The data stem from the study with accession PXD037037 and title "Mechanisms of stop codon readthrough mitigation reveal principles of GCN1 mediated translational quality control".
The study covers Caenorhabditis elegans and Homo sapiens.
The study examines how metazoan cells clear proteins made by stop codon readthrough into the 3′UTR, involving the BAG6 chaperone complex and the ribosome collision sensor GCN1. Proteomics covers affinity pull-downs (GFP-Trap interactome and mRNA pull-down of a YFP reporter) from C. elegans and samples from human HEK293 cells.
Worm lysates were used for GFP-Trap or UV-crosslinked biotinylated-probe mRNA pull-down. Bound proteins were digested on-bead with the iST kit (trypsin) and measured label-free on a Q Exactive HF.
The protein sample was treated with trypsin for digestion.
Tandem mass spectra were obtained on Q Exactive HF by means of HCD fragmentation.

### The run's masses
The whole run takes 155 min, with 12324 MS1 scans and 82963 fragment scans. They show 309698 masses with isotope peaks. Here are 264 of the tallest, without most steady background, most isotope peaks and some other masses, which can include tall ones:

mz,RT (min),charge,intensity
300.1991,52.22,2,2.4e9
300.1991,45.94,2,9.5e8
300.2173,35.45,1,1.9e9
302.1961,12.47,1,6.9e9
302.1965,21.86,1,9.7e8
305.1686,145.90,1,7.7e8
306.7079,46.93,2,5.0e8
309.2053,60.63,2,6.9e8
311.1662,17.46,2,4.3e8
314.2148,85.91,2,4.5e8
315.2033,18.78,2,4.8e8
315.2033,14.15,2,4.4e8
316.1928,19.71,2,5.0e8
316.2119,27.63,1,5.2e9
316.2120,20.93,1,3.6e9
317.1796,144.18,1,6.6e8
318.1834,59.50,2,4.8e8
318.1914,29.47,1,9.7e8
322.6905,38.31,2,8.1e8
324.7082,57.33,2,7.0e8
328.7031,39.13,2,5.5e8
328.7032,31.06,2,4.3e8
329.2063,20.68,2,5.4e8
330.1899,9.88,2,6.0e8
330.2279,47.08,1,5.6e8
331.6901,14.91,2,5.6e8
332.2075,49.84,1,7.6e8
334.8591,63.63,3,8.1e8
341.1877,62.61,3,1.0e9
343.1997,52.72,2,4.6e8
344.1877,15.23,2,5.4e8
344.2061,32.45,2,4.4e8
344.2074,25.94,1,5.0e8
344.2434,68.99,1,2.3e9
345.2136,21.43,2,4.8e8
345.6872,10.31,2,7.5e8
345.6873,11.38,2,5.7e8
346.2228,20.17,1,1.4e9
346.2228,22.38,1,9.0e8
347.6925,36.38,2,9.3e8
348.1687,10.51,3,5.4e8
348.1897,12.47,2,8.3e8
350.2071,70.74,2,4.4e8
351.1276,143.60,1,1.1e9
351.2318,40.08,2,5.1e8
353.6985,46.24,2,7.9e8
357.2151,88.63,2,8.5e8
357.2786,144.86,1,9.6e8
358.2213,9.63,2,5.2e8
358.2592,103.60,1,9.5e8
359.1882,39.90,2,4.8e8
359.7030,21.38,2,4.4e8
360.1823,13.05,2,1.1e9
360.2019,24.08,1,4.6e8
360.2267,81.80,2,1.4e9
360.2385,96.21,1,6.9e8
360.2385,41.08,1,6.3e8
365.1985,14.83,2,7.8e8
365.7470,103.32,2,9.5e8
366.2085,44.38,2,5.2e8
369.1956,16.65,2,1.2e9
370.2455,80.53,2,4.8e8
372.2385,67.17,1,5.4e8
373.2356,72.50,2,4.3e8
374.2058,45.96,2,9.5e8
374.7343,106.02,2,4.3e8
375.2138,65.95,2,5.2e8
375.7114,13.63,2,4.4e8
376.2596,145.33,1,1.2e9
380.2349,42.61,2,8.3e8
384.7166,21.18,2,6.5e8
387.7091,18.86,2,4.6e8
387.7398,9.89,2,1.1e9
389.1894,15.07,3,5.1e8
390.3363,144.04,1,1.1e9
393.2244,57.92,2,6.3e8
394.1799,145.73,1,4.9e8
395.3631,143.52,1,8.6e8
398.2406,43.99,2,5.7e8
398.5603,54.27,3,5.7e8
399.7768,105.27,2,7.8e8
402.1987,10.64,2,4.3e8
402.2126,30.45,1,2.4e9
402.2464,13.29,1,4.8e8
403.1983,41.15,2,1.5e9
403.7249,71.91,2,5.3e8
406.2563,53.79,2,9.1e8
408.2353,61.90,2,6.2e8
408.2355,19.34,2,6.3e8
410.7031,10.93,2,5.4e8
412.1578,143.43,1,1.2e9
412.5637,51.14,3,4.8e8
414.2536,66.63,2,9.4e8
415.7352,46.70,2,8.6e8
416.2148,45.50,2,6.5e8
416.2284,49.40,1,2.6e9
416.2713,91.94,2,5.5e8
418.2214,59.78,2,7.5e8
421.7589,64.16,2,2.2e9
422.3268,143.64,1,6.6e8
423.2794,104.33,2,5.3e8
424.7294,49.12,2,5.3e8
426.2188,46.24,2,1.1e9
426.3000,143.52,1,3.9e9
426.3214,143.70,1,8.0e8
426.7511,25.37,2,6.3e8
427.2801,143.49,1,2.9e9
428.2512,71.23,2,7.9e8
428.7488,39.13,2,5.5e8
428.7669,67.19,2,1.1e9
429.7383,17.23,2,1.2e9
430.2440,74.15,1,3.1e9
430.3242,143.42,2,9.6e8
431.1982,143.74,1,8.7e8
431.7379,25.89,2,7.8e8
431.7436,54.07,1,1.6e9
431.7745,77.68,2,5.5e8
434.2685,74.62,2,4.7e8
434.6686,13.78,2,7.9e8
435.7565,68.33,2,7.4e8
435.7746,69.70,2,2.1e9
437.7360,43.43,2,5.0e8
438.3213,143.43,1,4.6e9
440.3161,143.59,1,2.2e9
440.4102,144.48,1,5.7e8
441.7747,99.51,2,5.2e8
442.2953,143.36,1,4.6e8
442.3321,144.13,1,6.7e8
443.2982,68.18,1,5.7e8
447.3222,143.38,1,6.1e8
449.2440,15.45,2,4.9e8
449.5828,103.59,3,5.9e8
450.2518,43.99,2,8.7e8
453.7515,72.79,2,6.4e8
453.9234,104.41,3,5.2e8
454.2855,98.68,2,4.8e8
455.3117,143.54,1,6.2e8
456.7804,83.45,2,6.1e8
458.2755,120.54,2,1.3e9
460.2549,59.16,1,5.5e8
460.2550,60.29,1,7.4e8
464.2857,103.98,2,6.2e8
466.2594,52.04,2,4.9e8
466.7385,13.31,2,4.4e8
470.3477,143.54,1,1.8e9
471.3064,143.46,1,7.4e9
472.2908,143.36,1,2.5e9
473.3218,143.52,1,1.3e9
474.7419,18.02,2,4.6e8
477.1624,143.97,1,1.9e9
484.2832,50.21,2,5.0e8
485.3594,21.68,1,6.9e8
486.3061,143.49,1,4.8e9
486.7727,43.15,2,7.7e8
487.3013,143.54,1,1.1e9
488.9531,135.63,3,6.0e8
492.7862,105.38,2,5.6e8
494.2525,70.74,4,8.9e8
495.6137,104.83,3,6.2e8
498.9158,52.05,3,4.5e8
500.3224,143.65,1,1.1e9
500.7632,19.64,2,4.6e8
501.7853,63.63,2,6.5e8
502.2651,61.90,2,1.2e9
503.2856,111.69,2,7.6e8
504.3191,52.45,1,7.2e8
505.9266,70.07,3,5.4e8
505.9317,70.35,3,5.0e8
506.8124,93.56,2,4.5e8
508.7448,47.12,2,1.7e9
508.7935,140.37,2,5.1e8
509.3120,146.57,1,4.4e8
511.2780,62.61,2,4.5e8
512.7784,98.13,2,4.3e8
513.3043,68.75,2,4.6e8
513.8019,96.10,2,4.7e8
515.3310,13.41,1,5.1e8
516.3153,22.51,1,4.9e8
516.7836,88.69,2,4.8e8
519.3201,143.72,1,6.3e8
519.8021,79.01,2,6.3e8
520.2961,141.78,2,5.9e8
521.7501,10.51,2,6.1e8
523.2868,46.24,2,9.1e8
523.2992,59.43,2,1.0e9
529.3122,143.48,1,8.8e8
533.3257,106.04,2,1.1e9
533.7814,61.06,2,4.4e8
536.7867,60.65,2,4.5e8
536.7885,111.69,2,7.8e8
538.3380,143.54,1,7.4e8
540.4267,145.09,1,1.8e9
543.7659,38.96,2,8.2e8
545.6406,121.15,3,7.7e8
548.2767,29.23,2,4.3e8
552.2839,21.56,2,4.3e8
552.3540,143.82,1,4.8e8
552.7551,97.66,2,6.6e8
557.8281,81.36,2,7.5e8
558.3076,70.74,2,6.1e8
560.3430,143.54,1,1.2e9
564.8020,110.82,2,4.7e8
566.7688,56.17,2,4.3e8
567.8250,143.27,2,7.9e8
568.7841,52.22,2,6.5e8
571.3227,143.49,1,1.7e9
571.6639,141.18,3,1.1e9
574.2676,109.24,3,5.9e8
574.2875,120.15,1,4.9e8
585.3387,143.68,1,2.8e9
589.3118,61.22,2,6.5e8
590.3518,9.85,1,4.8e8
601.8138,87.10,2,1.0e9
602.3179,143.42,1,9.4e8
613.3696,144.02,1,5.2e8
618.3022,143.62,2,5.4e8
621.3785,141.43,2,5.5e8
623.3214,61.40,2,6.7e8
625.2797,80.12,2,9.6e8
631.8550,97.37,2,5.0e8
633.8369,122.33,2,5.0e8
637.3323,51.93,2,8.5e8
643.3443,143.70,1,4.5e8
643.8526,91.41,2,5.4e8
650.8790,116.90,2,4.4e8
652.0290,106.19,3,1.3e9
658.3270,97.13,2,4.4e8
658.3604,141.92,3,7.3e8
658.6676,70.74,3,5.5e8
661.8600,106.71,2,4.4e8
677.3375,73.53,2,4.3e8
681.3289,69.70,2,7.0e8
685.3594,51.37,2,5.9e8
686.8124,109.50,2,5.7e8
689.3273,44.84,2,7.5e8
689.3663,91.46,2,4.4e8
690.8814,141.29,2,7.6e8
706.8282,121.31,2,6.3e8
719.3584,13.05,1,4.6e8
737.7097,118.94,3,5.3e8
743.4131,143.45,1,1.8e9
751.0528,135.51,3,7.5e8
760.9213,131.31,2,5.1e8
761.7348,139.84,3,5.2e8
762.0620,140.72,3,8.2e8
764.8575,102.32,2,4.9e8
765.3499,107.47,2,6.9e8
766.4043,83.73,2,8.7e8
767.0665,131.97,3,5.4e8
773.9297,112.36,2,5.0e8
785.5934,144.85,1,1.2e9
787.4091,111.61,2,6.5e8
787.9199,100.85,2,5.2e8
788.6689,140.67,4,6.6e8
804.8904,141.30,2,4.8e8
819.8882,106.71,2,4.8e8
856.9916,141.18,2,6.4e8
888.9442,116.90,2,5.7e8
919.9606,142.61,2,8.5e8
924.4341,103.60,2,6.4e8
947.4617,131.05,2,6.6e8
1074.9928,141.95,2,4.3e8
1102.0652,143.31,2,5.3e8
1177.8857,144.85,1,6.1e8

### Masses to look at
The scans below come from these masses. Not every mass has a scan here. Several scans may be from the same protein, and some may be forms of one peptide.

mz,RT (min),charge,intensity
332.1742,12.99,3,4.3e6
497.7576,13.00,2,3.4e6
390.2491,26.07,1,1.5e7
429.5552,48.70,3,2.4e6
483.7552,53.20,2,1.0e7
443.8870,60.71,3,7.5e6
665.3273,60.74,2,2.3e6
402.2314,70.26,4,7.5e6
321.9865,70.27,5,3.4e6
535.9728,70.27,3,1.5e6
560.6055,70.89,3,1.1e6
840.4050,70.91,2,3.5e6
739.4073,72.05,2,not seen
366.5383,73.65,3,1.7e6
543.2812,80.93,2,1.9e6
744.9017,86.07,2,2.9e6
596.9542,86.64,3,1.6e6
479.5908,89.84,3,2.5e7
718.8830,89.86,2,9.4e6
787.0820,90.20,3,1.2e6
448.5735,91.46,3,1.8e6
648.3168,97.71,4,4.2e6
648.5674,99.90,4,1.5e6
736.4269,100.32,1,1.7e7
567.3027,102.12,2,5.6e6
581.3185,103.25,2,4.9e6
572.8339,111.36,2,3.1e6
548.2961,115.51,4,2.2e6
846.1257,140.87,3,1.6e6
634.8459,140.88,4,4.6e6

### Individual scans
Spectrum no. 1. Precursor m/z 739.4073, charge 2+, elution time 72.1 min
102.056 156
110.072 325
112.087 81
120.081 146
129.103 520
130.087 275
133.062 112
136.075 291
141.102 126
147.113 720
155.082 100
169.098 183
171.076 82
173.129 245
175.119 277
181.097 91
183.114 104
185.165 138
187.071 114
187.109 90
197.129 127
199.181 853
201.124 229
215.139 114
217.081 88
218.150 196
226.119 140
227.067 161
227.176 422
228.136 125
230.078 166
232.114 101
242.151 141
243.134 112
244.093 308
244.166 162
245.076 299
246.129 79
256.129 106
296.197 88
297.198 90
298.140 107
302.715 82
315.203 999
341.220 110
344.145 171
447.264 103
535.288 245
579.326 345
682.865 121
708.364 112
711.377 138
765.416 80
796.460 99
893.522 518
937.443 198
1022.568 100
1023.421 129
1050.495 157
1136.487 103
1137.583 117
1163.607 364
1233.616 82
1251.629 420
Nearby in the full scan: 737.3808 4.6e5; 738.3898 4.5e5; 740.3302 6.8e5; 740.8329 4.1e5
What each peak is:
imm(E): 102.056
imm(R-NH3): 112.087
y1-H2O: 129.103
y1-NH3: 130.087
internal-PA-CO: 141.102
y1: 147.113
internal-PA: 169.098
a2: 199.181
y2-NH3: 201.124
internal-DE-CO: 217.081
y2: 218.150
internal-DE-H2O: 227.067
b2: 227.176
internal-LN: 228.136
internal-ND: 230.078
internal-DE: 245.076
y3: 315.203
b3: 341.220
y8²⁺: 447.264
internal-PPRLD: 579.326
y12²⁺: 682.865
y8: 893.522
y9: 1022.568
y10: 1137.583
b10: 1163.607
y11-H2O: 1233.616
y11: 1251.629
Peptide: ILNDEPPRLDPAK
Assignment confidence: 99%
Protein: Dual specificity mitogen-activated protein kinase kinase mek-1 (mek-1, Q21307)

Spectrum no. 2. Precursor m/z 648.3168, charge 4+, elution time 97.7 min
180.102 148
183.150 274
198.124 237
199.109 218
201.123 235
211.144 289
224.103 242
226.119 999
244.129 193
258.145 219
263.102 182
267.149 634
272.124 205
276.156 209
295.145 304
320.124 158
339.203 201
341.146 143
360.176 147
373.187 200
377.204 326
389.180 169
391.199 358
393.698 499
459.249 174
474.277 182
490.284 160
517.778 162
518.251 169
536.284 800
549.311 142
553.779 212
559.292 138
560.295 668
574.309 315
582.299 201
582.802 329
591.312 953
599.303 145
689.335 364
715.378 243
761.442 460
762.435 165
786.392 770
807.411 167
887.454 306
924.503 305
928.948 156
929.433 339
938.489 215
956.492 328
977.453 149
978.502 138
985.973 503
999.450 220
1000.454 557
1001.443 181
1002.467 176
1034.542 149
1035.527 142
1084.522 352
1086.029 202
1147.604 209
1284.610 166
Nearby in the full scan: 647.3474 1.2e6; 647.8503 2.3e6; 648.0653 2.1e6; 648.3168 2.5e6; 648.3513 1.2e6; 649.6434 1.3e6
What each peak is:
internal-GVS-H2O: 226.119
internal-GVS: 244.129
b2: 263.102
internal-N(+0.98)GV: 272.124
b3: 320.124
y6²⁺: 393.698
y3: 459.249
y4: 560.295
y5: 689.335
y6: 786.392
y13²⁺: 807.411
y15²⁺: 928.948
y16-NH3²⁺: 977.453
y16²⁺: 985.973
y8: 1002.467
y18²⁺: 1086.029
Peptide: FN(+0.98)GVSINNEQRVEVDTPETFHR with an M+1 precursor
Assignment confidence: 90%
Protein: DUF1080 domain-containing protein (pqn-52, H2L044)

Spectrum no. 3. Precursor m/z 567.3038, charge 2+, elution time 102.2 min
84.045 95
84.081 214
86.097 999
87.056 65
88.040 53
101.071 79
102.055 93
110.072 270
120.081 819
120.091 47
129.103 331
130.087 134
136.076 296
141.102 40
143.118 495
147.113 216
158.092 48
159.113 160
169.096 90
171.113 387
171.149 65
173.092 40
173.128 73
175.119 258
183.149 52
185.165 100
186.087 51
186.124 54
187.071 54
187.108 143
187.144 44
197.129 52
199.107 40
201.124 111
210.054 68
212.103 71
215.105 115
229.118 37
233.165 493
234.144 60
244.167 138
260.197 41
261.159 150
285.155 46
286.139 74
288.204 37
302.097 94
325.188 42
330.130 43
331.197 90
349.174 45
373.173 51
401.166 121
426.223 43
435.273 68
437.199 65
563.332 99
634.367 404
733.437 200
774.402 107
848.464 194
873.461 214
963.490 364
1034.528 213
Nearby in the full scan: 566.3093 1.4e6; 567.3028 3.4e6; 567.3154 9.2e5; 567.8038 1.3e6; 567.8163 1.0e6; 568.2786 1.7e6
What each peak is:
imm(Q-NH3): 84.045
imm(L/I): 86.097
imm(D): 88.040
imm(Q): 101.071
imm(F): 120.081
a2: 143.118
y1-NH3: 158.092
b2: 171.113
y1: 175.119
internal-AD: 187.071
internal-DV-CO: 187.108
internal-DV: 215.105
internal-FI-CO: 233.165
internal-FI: 261.159
b3: 286.139
y2: 288.204
internal-ADD: 302.097
internal-DDV: 330.130
a4: 373.173
b4: 401.166
y3: 435.273
y4: 563.332
y5: 634.367
y6: 733.437
y7: 848.464
y8: 963.490
y9: 1034.528
Peptide: VADDVAQFIR
Assignment confidence: 99%
Protein: Vacuolar protein sorting-associated protein 45 (vps-45, H2KYN0)

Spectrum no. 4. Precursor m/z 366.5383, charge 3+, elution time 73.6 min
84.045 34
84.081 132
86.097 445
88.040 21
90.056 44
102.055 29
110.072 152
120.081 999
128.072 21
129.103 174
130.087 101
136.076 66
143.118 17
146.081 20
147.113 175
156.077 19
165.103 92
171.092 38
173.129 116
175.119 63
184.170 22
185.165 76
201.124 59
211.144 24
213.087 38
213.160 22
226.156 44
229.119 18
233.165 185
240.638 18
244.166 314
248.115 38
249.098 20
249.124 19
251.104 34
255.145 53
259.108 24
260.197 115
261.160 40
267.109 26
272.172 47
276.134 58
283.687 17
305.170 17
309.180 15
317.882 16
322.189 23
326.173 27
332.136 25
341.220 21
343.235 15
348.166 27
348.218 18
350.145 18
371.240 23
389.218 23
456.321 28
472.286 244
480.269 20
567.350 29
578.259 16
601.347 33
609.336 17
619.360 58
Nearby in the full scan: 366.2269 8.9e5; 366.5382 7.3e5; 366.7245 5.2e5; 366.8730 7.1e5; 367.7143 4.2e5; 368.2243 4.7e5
What each peak is:
imm(E-H2O): 84.045
imm(K-NH3): 84.081
imm(L/I): 86.097
imm(D): 88.040
imm(E): 102.055
imm(H): 110.072
imm(F): 120.081
y1-H2O: 129.103
y1-NH3: 130.087
y1: 147.113
internal-LV-CO: 185.165
internal-VE-CO: 201.124
internal-PD: 213.087
internal-LV: 213.160
internal-VE: 229.119
a2: 233.165
internal-EH-H2O: 249.098
y2: 260.197
b2: 261.160
internal-EH: 267.109
y5²⁺: 305.170
internal-PDL: 326.173
internal-HPD: 350.145
y5: 609.336
Peptide: FLVEHPDLK
Assignment confidence: 70%
Protein: Late endosomal/lysosomal adaptor and MAPK and MTOR activator 1 (CELE_Y45G5AL.1, Q8WTM0), if the peptide is right

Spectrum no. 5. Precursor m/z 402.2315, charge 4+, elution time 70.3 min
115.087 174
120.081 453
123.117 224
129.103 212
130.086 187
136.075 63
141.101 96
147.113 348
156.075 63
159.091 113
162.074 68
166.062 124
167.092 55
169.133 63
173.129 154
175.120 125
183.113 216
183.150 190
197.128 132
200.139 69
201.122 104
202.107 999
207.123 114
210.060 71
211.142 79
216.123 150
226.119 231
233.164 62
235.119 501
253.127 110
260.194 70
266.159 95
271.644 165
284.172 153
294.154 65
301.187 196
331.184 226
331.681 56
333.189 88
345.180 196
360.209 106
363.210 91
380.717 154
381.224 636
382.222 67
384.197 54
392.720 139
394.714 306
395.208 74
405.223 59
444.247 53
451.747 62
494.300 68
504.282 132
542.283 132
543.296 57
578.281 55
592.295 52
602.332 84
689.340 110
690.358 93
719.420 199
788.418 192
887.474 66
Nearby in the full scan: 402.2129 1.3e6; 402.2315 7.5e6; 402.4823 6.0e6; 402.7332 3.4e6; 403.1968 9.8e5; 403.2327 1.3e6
What each peak is:
imm(F): 120.081
y1-H2O: 129.103
y1-NH3: 130.086
y1: 147.113
a2: 169.133
b2: 197.128
y2-H2O: 266.159
y2: 284.172
y6²⁺: 360.209
y3: 381.224
b7²⁺: 394.714
internal-PLGH: 405.223
b8²⁺: 444.247
internal-PLGHH: 542.283
y9-NH3²⁺: 543.296
y6: 719.420
b7: 788.418
Peptide: VPLGHHFVPQIPHK
Assignment confidence: 99%
Protein: ZM domain-containing protein (hpo-34, K8FDY0)

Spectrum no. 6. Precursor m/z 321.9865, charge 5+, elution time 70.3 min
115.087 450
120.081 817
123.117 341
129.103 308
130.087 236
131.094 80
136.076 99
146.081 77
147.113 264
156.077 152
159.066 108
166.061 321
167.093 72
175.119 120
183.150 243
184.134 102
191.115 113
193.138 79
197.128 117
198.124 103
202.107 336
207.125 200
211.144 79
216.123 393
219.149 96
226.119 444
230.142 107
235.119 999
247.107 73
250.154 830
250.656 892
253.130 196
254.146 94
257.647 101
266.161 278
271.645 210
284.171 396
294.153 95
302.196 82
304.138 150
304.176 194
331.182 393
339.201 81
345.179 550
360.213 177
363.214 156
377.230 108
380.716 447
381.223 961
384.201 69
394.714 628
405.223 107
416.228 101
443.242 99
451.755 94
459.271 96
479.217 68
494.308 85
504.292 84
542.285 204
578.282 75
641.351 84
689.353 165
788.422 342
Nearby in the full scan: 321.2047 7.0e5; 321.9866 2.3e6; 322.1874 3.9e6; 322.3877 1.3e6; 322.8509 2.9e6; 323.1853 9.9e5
Same neutral mass as scan 5, in a different charge state and at about the same time. Shared peaks include scan 5's b2, b7, b7²⁺, y1, y2, y3 and y6²⁺.
What each peak is:
imm(F): 120.081
y1-H2O: 129.103
y1-NH3: 130.087
y1: 147.113
y3²⁺: 191.115
b2: 197.128
y2-H2O: 266.161
y2: 284.171
internal-PQI: 339.201
y6²⁺: 360.213
y3-H2O: 363.214
y3: 381.223
internal-HFV: 384.201
b7²⁺: 394.714
internal-PLGH: 405.223
internal-GHHF: 479.217
y4: 494.308
b5: 504.292
internal-PLGHH: 542.285
b6: 641.351
internal-PLGHHF: 689.353
b7: 788.422
Peptide: VPLGHHFVPQIPHK
Assignment confidence: 99%
Protein: ZM domain-containing protein (hpo-34, K8FDY0)

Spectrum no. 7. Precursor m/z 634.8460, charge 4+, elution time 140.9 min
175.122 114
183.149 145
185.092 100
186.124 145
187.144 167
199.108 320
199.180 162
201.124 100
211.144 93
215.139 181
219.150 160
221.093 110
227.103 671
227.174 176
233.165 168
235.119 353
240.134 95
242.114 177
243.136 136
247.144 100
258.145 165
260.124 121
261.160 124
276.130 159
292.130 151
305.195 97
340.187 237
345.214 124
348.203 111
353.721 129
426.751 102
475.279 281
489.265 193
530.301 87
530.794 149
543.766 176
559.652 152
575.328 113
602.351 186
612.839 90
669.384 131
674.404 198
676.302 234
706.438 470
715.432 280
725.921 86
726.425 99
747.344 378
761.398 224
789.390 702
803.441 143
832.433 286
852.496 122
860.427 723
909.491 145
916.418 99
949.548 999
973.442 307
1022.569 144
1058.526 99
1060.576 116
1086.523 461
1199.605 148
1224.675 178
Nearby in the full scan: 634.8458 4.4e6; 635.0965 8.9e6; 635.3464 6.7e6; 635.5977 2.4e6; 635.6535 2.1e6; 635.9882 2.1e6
What each peak is:
internal-PE-CO: 199.108
internal-IL-CO: 199.180
internal-EI-CO: 215.139
internal-PE: 227.103
internal-IL: 227.174
internal-LF-CO: 233.165
internal-PH: 235.119
internal-EI: 243.136
y2-H2O: 258.145
internal-LF: 261.160
internal-PEI: 340.187
internal-PHL: 348.203
y7²⁺: 426.751
y8²⁺: 475.279
y4: 489.265
y9-H2O²⁺: 530.301
y9-NH3²⁺: 530.794
b10²⁺: 543.766
y14³⁺: 559.652
internal-PHLIN: 575.328
y5: 602.351
y10²⁺: 612.839
y11²⁺: 669.384
internal-PHLINV: 674.404
y6: 715.432
y12²⁺: 725.921
y12²⁺ M+1: 726.425
a7: 761.398
b7: 789.390
a8: 832.433
y7: 852.496
b8: 860.427
y8: 949.548
a10: 1058.526
y9-NH3: 1060.576
b10: 1086.523
b11: 1199.605
y10: 1224.675
Peptide: LGGERFEAPEILFQPHLINVEK
Assignment confidence: 90%
Protein: Actin-related protein 2 (arx-2, P53489)

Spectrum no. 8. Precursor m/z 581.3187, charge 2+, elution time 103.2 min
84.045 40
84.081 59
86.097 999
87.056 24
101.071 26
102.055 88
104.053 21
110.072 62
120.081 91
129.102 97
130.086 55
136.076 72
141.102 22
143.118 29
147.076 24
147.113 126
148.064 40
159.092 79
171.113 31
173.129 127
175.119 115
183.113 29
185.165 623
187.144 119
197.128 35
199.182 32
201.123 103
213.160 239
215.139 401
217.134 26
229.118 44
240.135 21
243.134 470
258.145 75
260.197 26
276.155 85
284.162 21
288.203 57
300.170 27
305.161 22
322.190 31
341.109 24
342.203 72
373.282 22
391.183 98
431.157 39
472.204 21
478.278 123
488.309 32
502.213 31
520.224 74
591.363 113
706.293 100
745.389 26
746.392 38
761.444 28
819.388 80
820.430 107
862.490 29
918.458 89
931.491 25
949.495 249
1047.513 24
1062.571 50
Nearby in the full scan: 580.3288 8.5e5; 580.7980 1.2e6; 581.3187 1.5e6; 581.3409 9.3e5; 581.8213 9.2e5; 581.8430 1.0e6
What each peak is:
imm(E-H2O): 84.045
imm(L/I): 86.097
imm(N): 87.056
imm(E): 102.055
imm(F): 120.081
internal-IG-CO: 143.118
internal-IG: 171.113
y1: 175.119
a2: 185.165
internal-DI-CO: 201.123
b2: 213.160
internal-LE-CO: 215.139
internal-DI: 229.118
internal-LE: 243.134
y2-NH3: 305.161
y2: 322.190
b3: 342.203
internal-LEND: 472.204
y4: 478.278
y5: 591.363
y7: 820.430
Peptide: VLENDIGVFR
Assignment confidence: 99%
Protein: Intermediate filament protein ifd-2 (ifd-2, Q19782)

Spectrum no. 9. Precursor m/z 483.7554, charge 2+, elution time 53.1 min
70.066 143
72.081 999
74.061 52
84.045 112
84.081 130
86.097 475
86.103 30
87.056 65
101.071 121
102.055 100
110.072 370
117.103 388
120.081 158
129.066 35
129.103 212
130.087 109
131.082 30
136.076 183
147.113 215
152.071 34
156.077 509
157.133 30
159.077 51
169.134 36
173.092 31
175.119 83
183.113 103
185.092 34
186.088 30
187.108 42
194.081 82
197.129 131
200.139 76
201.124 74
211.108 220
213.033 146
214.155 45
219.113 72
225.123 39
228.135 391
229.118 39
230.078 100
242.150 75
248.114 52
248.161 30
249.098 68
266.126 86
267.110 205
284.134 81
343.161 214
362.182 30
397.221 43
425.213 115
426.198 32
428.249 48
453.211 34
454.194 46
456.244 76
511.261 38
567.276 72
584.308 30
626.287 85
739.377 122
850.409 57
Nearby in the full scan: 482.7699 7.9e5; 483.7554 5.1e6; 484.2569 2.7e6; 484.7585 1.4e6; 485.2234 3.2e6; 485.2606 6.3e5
What each peak is: none made
Peptide: unknown

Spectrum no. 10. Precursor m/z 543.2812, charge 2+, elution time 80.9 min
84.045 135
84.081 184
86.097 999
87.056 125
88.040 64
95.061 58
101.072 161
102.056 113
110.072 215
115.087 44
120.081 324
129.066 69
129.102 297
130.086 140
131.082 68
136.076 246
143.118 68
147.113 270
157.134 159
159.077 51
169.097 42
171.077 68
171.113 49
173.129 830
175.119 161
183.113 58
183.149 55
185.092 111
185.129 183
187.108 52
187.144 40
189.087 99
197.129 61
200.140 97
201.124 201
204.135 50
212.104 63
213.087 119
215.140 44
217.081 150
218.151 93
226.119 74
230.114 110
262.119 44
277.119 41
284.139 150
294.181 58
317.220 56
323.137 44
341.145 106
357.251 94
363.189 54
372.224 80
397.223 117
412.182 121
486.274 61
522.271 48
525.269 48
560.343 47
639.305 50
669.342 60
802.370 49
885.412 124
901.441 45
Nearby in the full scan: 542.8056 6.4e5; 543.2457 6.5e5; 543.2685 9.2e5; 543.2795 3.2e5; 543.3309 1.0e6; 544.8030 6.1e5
What each peak is:
imm(E-H2O): 84.045
imm(K-NH3): 84.081
imm(L/I): 86.097
imm(E): 102.056
imm(F): 120.081
y1-H2O: 129.102
y1-NH3: 130.086
imm(Y): 136.076
y1: 147.113
a2: 157.134
b2: 185.129
y3: 363.189
y5: 639.305
y6: 802.370
y7: 901.441
Peptide: IAVYFESEK
Assignment confidence: 98%
Protein: Intermediate filament protein ifd-2 (ifd-2, Q19782)

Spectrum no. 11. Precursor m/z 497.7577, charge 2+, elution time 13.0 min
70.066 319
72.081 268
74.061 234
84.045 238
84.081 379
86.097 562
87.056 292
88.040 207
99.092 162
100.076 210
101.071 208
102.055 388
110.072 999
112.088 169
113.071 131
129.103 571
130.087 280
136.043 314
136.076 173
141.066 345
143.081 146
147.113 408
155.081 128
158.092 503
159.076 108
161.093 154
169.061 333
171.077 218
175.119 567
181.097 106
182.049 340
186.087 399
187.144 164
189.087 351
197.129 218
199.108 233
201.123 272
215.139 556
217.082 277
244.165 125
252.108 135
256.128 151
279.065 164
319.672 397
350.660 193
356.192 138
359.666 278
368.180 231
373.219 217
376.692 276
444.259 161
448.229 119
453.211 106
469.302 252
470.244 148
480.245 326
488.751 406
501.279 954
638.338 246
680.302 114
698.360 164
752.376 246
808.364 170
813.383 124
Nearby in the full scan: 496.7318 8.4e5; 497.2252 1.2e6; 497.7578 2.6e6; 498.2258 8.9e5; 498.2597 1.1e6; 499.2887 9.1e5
What each peak is:
imm(P): 70.066
imm(T): 74.061
imm(E-H2O): 84.045
imm(L/I): 86.097
imm(N): 87.056
a1: 102.055
imm(H): 110.072
imm(R-NH3): 112.088
y1-NH3: 158.092
y1: 175.119
internal-PT-H2O: 181.097
internal-PT: 199.108
a2: 215.139
internal-NH: 252.108
y6²⁺: 319.672
y3-NH3: 356.192
y7-NH3²⁺: 368.180
y3: 373.219
y7²⁺: 376.692
y4: 444.259
precursor-H2O²⁺: 488.751
y5: 501.279
y6: 638.338
y7: 752.376
Peptide: EINHGAPTR
Assignment confidence: 99%
Protein: Lissencephaly-1 homolog (lis-1, Q9NDC9)

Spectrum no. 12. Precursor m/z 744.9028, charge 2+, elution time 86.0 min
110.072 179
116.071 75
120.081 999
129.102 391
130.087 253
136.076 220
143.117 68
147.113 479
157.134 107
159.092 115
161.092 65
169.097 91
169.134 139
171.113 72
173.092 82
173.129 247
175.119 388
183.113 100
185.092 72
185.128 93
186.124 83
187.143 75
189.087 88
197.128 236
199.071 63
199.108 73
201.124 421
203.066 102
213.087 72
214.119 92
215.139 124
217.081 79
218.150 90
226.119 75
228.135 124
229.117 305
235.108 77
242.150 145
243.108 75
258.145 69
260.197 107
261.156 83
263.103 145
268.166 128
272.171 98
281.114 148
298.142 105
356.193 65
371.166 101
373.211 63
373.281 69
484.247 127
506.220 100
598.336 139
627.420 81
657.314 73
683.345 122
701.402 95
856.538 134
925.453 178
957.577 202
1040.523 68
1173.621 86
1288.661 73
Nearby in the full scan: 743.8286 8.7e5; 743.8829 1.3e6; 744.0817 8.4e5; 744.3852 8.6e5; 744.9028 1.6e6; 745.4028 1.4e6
What each peak is:
y1-H2O: 129.102
y1-NH3: 130.087
y1: 147.113
a2: 173.129
b2-H2O: 183.113
b2: 201.124
y2: 260.197
b3-H2O: 298.142
internal-INQ: 356.193
internal-NQQ: 371.166
y3: 373.281
y8: 957.577
Peptide: LSDSETINQQLIK
Assignment confidence: 99%
Protein: Intermediate filament protein ifd-2 (ifd-2, Q19782)

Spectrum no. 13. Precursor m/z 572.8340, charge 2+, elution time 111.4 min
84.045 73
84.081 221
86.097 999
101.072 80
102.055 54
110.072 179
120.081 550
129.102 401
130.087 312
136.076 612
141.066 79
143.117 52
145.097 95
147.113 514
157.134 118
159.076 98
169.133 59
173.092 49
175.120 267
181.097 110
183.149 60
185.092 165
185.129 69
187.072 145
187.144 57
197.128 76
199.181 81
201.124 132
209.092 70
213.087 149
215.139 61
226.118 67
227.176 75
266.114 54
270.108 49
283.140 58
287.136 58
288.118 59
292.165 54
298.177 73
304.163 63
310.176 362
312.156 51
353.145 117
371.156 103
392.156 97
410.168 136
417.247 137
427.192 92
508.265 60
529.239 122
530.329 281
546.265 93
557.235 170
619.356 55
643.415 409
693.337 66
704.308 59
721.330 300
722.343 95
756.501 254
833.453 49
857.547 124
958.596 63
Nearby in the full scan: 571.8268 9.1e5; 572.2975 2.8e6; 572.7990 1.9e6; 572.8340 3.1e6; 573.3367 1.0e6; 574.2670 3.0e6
What each peak is:
imm(E-H2O): 84.045
imm(L/I): 86.097
imm(E): 102.055
a2: 159.076
y1: 175.120
b2: 187.072
b3-H2O: 270.108
y2-NH3: 287.136
b3: 288.118
y2: 304.163
b4-H2O: 371.156
y3: 417.247
y4: 530.329
y5: 643.415
y6: 756.501
y7: 857.547
y8: 958.596
Peptide: ADTTLLIIER
Assignment confidence: 99%
Protein: Vacuolar protein sorting-associated protein 45 (vps-45, H2KYN0)

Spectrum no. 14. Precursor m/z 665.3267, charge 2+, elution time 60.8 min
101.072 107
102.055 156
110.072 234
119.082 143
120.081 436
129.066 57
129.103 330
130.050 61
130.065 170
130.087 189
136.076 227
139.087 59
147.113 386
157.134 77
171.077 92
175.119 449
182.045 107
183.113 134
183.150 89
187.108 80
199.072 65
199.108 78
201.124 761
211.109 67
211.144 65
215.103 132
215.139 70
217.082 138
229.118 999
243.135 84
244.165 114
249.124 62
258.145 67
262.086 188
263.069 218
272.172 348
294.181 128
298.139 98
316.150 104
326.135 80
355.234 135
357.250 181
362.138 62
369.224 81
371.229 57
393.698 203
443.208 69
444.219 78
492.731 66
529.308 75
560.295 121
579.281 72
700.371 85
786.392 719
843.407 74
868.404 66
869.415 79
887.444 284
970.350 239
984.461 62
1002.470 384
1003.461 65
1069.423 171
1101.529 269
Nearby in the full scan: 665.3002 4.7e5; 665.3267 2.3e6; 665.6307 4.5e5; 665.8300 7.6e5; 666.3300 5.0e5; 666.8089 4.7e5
What each peak is:
imm(E): 102.055
imm(H): 110.072
imm(F): 120.081
y1: 175.119
internal-VD-CO: 187.108
internal-DT-H2O: 199.072
internal-TP: 199.108
a2: 201.124
b2-H2O: 211.109
internal-VD: 215.103
internal-DT: 217.082
b2: 229.118
internal-TF: 249.124
internal-VDT-H2O: 298.139
internal-VDT: 316.150
y6²⁺: 393.698
b4: 443.208
y7²⁺: 444.219
y8-H2O²⁺: 492.731
y4: 560.295
y6: 786.392
y7-H2O: 869.415
y7: 887.444
y8-H2O: 984.461
y8: 1002.470
y9: 1101.529
Peptide: VEVDTPETFHR
Assignment confidence: 99%
Protein: DUF1080 domain-containing protein (pqn-52, H2L044)

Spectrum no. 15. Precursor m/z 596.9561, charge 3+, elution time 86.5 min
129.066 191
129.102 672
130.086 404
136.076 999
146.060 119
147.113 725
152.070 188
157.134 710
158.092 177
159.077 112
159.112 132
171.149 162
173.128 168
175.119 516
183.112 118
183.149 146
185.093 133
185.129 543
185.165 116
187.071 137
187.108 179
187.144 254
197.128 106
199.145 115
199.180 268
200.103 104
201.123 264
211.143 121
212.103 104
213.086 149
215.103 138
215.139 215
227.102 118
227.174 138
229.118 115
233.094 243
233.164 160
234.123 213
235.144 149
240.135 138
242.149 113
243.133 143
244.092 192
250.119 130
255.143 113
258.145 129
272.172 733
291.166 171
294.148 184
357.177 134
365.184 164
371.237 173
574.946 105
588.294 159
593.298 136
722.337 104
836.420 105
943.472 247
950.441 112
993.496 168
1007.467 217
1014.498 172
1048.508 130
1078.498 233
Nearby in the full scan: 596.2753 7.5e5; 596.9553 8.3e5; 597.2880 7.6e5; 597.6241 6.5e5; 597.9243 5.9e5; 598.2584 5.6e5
What each peak is: none made
Peptide: unidentified

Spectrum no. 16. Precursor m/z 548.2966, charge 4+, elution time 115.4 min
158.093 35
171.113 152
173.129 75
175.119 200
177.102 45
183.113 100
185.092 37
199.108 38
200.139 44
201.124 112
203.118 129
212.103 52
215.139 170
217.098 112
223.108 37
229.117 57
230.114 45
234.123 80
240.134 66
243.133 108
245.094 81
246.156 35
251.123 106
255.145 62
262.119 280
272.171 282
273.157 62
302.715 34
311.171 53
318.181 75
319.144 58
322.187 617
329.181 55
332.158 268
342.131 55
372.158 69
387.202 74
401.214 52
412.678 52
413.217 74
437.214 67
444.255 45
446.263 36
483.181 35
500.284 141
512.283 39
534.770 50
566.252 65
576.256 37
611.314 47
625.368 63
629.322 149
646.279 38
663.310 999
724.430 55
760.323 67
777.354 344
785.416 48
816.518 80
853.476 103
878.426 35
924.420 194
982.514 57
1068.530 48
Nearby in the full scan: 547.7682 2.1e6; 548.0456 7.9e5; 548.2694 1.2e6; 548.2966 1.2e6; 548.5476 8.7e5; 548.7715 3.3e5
What each peak is:
y1-NH3: 158.093
a2: 173.129
y1: 175.119
b2-H2O: 183.113
b2: 201.124
y2-NH3: 255.145
y2: 272.171
b3-H2O: 311.171
b3: 329.181
y3: 401.214
y4: 500.284
y10-NH3²⁺: 512.283
y5-H2O: 611.314
y5: 629.322
Peptide: VTQVLDEVHQGVVGVEVEPR with an M+1 precursor
Assignment confidence: 90%
Protein: Late endosomal/lysosomal adaptor and MAPK and MTOR activator 1 (CELE_Y45G5AL.1, Q8WTM0)

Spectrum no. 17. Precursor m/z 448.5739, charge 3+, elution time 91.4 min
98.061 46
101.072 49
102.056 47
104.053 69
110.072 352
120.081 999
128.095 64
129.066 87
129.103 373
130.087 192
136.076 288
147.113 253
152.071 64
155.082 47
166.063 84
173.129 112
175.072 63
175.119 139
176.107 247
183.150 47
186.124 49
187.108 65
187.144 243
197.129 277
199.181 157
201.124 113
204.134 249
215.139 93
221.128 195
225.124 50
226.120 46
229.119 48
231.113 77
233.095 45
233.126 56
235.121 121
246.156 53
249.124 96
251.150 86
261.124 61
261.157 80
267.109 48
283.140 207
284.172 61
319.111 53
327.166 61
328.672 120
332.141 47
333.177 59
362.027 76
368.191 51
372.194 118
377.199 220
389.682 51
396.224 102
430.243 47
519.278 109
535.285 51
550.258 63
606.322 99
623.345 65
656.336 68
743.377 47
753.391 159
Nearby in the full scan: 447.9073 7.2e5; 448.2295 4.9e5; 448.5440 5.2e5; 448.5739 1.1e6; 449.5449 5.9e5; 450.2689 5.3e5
What each peak is:
imm(E): 102.056
imm(H): 110.072
imm(F): 120.081
y1-H2O: 129.103
y1-NH3: 130.087
y1: 147.113
y2-H2O: 186.124
y2-NH3: 187.108
internal-TI-CO: 187.144
internal-TI-H2O: 197.129
internal-ID-CO: 201.124
y2: 204.134
internal-TI: 215.139
a2: 221.128
internal-ID: 229.119
b2-H2O: 231.113
internal-PH: 235.121
b2: 249.124
y6²⁺: 328.672
y3: 333.177
y7-H2O²⁺: 368.191
y7²⁺: 377.199
y5: 519.278
internal-PHSVE: 550.258
y6: 656.336
y7: 753.391
Peptide: FTIIDPHSVEGK with an M+1 precursor
Assignment confidence: 99%
Protein: AAA+ ATPase domain-containing protein (ppgn-1, G5EDB6)

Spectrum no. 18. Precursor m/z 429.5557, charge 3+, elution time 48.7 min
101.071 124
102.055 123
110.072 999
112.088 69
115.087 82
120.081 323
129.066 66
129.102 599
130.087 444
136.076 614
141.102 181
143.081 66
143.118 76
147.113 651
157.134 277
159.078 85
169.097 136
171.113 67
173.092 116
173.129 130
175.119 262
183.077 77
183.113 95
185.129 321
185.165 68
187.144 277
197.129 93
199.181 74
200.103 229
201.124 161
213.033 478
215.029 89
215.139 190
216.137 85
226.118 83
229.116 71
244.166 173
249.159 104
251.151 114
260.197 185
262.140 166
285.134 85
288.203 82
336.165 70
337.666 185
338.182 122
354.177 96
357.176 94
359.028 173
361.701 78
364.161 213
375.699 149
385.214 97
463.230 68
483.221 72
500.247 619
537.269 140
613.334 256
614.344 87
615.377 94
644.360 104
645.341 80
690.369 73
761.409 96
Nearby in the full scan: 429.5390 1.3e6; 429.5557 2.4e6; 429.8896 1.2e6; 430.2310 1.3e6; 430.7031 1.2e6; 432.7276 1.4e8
What each peak is:
imm(Q): 101.071
imm(H): 110.072
imm(R-NH3): 112.088
imm(F): 120.081
y1-H2O: 129.102
y1-NH3: 130.087
y1: 147.113
y2: 262.140
y5²⁺: 337.666
b6²⁺: 375.699
b4-NH3: 483.221
b4: 500.247
y4: 537.269
b5: 613.334
Peptide: RIDDLHFQDK
Assignment confidence: 99%
Protein: Intermediate filament protein ifd-2 (ifd-2, Q19782)

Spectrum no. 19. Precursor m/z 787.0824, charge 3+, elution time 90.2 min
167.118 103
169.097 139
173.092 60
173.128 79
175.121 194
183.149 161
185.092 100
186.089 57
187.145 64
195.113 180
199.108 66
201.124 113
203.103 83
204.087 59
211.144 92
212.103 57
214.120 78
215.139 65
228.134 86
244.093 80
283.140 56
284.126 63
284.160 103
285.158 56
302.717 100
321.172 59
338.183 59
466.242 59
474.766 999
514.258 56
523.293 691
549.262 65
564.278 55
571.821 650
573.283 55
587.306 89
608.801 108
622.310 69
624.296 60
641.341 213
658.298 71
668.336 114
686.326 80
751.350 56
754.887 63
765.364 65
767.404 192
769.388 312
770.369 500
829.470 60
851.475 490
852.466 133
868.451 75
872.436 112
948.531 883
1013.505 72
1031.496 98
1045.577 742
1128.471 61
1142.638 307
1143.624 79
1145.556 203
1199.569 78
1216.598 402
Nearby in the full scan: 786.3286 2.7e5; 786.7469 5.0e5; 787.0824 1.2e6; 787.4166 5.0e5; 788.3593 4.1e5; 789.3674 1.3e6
What each peak is:
internal-PP-CO: 167.118
internal-AP: 169.097
internal-TV-CO: 173.128
y1: 175.121
internal-PL-CO: 183.149
b2-H2O: 185.092
internal-NA: 186.089
internal-PP: 195.113
internal-TV: 201.124
b2: 203.103
internal-PL: 211.144
internal-VQ: 228.134
internal-NAP: 283.140
b3-H2O: 284.160
y6²⁺: 321.172
internal-THV: 338.183
internal-VQTH: 466.242
y9²⁺: 474.766
b5-NH3: 514.258
y10²⁺: 523.293
b10-H2O²⁺: 564.278
y11²⁺: 571.821
b10²⁺: 573.283
b11²⁺: 608.801
y6: 641.341
b6: 668.336
b7: 767.404
y8: 851.475
b8: 868.451
y9: 948.531
b9-H2O: 1013.505
y10: 1045.577
y11: 1142.638
b10: 1145.556
b11-NH3: 1199.569
b11: 1216.598
Peptide: TTVQTHVTYNAPPPPLPQSGPR with an M+1 precursor
Assignment confidence: 99%
Protein: Intermediate filament protein ifd-2 (ifd-2, Q19782)

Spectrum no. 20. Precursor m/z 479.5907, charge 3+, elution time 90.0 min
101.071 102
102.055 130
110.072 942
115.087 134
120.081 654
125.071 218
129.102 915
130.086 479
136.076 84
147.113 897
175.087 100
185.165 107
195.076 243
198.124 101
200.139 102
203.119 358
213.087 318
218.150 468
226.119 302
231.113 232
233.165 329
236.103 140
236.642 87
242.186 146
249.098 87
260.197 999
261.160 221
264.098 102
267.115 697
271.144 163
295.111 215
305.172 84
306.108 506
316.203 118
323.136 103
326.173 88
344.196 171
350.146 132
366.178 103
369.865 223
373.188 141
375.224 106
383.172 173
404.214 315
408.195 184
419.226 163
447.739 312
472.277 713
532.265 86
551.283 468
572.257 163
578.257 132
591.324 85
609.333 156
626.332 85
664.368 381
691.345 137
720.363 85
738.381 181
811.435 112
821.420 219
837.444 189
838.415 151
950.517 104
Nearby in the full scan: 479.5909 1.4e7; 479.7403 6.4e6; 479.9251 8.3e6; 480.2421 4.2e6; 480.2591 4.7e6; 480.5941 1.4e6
What each peak is:
imm(Q): 101.071
imm(E): 102.055
imm(H): 110.072
imm(F): 120.081
y1-H2O: 129.102
y1-NH3: 130.086
y1: 147.113
b2-NH3: 195.076
y4²⁺: 236.642
y2-H2O: 242.186
y2: 260.197
y5²⁺: 305.172
b3-NH3: 323.136
internal-PDL: 326.173
internal-HPD: 350.146
internal-VEH: 366.178
internal-PQF: 373.188
y3: 375.224
y7²⁺: 419.226
y4: 472.277
y5-H2O: 591.324
y5: 609.333
y6-H2O: 720.363
y6: 738.381
y7: 837.444
Peptide: NPQFLVEHPDLK
Assignment confidence: 99%
Protein: Late endosomal/lysosomal adaptor and MAPK and MTOR activator 1 (CELE_Y45G5AL.1, Q8WTM0)

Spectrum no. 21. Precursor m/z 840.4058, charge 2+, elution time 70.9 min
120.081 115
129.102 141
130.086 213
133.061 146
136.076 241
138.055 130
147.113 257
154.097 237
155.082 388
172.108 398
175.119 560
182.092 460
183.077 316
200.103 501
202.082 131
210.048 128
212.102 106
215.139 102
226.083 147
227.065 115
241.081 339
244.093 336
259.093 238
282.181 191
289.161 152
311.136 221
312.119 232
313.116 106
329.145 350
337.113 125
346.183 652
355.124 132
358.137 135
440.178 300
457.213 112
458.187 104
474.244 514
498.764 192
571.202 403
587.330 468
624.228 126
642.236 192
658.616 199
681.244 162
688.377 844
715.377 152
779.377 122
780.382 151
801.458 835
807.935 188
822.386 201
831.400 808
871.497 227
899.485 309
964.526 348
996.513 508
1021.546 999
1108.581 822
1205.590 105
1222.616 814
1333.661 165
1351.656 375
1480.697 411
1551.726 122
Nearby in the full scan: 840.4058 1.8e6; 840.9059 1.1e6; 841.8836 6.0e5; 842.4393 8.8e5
What each peak is:
imm(Y): 136.076
a2: 172.108
y1: 175.119
b2-H2O: 182.092
b2-NH3: 183.077
b2: 200.103
internal-NS: 202.082
internal-LT: 215.139
internal-EN-H2O: 226.083
internal-EE-H2O: 241.081
internal-EN: 244.093
internal-EE: 259.093
y2: 289.161
b3-H2O: 311.136
b3-NH3: 312.119
b3: 329.145
y3: 346.183
b4-H2O: 440.178
y4-NH3: 457.213
b4: 458.187
y4: 474.244
y5: 587.330
b6-NH3: 642.236
y6: 688.377
y7: 801.458
precursor-H2O²⁺: 831.400
y8: 964.526
y9: 1021.546
y10: 1108.581
y11-NH3: 1205.590
y11: 1222.616
y12-H2O: 1333.661
y12: 1351.656
y13: 1480.697
y14: 1551.726
Peptide: QAEENSGYLTLQGNR
Assignment confidence: 99%
Protein: Dual specificity mitogen-activated protein kinase kinase mek-1 (mek-1, Q21307)

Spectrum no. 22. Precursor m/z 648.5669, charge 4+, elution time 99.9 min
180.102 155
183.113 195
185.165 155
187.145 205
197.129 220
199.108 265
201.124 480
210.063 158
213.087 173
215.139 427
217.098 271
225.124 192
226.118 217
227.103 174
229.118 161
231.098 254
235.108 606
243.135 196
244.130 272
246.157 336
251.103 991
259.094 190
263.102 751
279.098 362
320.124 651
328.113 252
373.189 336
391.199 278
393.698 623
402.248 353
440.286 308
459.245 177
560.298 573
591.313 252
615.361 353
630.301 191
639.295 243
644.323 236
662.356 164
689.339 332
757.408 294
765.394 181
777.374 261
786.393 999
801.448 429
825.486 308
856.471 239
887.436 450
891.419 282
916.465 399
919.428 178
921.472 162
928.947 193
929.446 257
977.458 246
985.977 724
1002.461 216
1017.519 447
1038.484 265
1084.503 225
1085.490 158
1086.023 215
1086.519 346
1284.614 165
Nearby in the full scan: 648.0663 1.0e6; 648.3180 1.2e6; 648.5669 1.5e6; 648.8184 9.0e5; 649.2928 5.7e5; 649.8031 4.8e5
What each peak is:
internal-GVS-H2O: 226.118
a2: 235.108
internal-GVS: 244.130
b2: 263.102
b3: 320.124
y6²⁺: 393.698
y3: 459.245
y4: 560.298
y5: 689.339
y6: 786.393
y7: 887.436
y15²⁺: 928.947
y15²⁺ M+1: 929.446
y16-NH3²⁺: 977.458
y16²⁺: 985.977
y8: 1002.461
y9-NH3: 1084.503
y18²⁺: 1086.023
y18²⁺ M+1: 1086.519
Peptide: FN(+0.98)GVSINNEQRVEVDTPETFHR with an M+2 precursor
Assignment confidence: 90%
Protein: DUF1080 domain-containing protein (pqn-52, H2L044)

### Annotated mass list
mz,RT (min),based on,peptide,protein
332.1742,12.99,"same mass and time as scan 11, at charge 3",EINHGAPTR,lis-1
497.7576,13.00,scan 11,EINHGAPTR,lis-1
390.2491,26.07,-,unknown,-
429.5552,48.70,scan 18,RIDDLHFQDK,ifd-2
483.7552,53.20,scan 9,unknown,-
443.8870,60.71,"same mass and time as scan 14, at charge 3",VEVDTPETFHR,pqn-52
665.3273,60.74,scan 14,VEVDTPETFHR,pqn-52
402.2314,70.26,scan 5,VPLGHHFVPQIPHK,hpo-34
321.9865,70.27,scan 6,VPLGHHFVPQIPHK,hpo-34
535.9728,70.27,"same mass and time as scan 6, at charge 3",VPLGHHFVPQIPHK,hpo-34
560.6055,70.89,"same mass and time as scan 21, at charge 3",QAEENSGYLTLQGNR,mek-1
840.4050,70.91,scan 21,QAEENSGYLTLQGNR,mek-1
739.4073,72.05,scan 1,ILNDEPPRLDPAK,mek-1
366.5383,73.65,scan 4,FLVEHPDLK (uncertain),"Late endosomal/lysosomal adaptor and MAPK and MTOR activator 1 (Q8WTM0), if the peptide is right"
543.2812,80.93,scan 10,IAVYFESEK,ifd-2
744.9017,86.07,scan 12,LSDSETINQQLIK,ifd-2
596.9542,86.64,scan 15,unknown,-
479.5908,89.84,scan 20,NPQFLVEHPDLK,Late endosomal/lysosomal adaptor and MAPK and MTOR activator 1 (Q8WTM0)
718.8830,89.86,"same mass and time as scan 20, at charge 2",NPQFLVEHPDLK,Late endosomal/lysosomal adaptor and MAPK and MTOR activator 1 (Q8WTM0)
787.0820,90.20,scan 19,TTVQTHVTYNAPPPPLPQSGPR with an M+1 precursor,ifd-2
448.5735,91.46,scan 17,FTIIDPHSVEGK with an M+1 precursor,ppgn-1
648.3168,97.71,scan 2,FN(+0.98)GVSINNEQRVEVDTPETFHR with an M+1 precursor,pqn-52
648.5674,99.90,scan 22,FN(+0.98)GVSINNEQRVEVDTPETFHR with an M+2 precursor,pqn-52
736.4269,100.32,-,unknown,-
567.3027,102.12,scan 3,VADDVAQFIR,vps-45
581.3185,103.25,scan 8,VLENDIGVFR,ifd-2
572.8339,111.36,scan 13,ADTTLLIIER,vps-45
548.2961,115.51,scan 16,VTQVLDEVHQGVVGVEVEPR with an M+1 precursor,Late endosomal/lysosomal adaptor and MAPK and MTOR activator 1 (Q8WTM0)
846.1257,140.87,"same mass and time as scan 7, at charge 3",LGGERFEAPEILFQPHLINVEK,arx-2
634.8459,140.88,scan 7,LGGERFEAPEILFQPHLINVEK,arx-2

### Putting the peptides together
- Scans 1 and 21: 2 peptides of Dual specificity mitogen-activated protein kinase kinase mek-1 (mek-1, Q21307). These scans cover residues 50-64 and 281-293 of its 347 residues.
- Scans 2, 14 and 22: 2 peptides of DUF1080 domain-containing protein (pqn-52, H2L044). These scans cover residues 204-225 of its 252 residues.
- Scans 3 and 13: 2 peptides of Vacuolar protein sorting-associated protein 45 (vps-45, H2KYN0). These scans cover residues 189-198 and 209-218 of its 547 residues.
- Scans 8, 10, 12, 18 and 19: 5 peptides of Intermediate filament protein ifd-2 (ifd-2, Q19782). These scans cover residues 82-91, 101-109, 324-346 and 406-427 of its 443 residues.
- Scans 16 and 20: 2 peptides of Late endosomal/lysosomal adaptor and MAPK and MTOR activator 1 (CELE_Y45G5AL.1, Q8WTM0). These scans cover residues 221-232 and 248-267 of its 275 residues. Scan 4 may belong here too.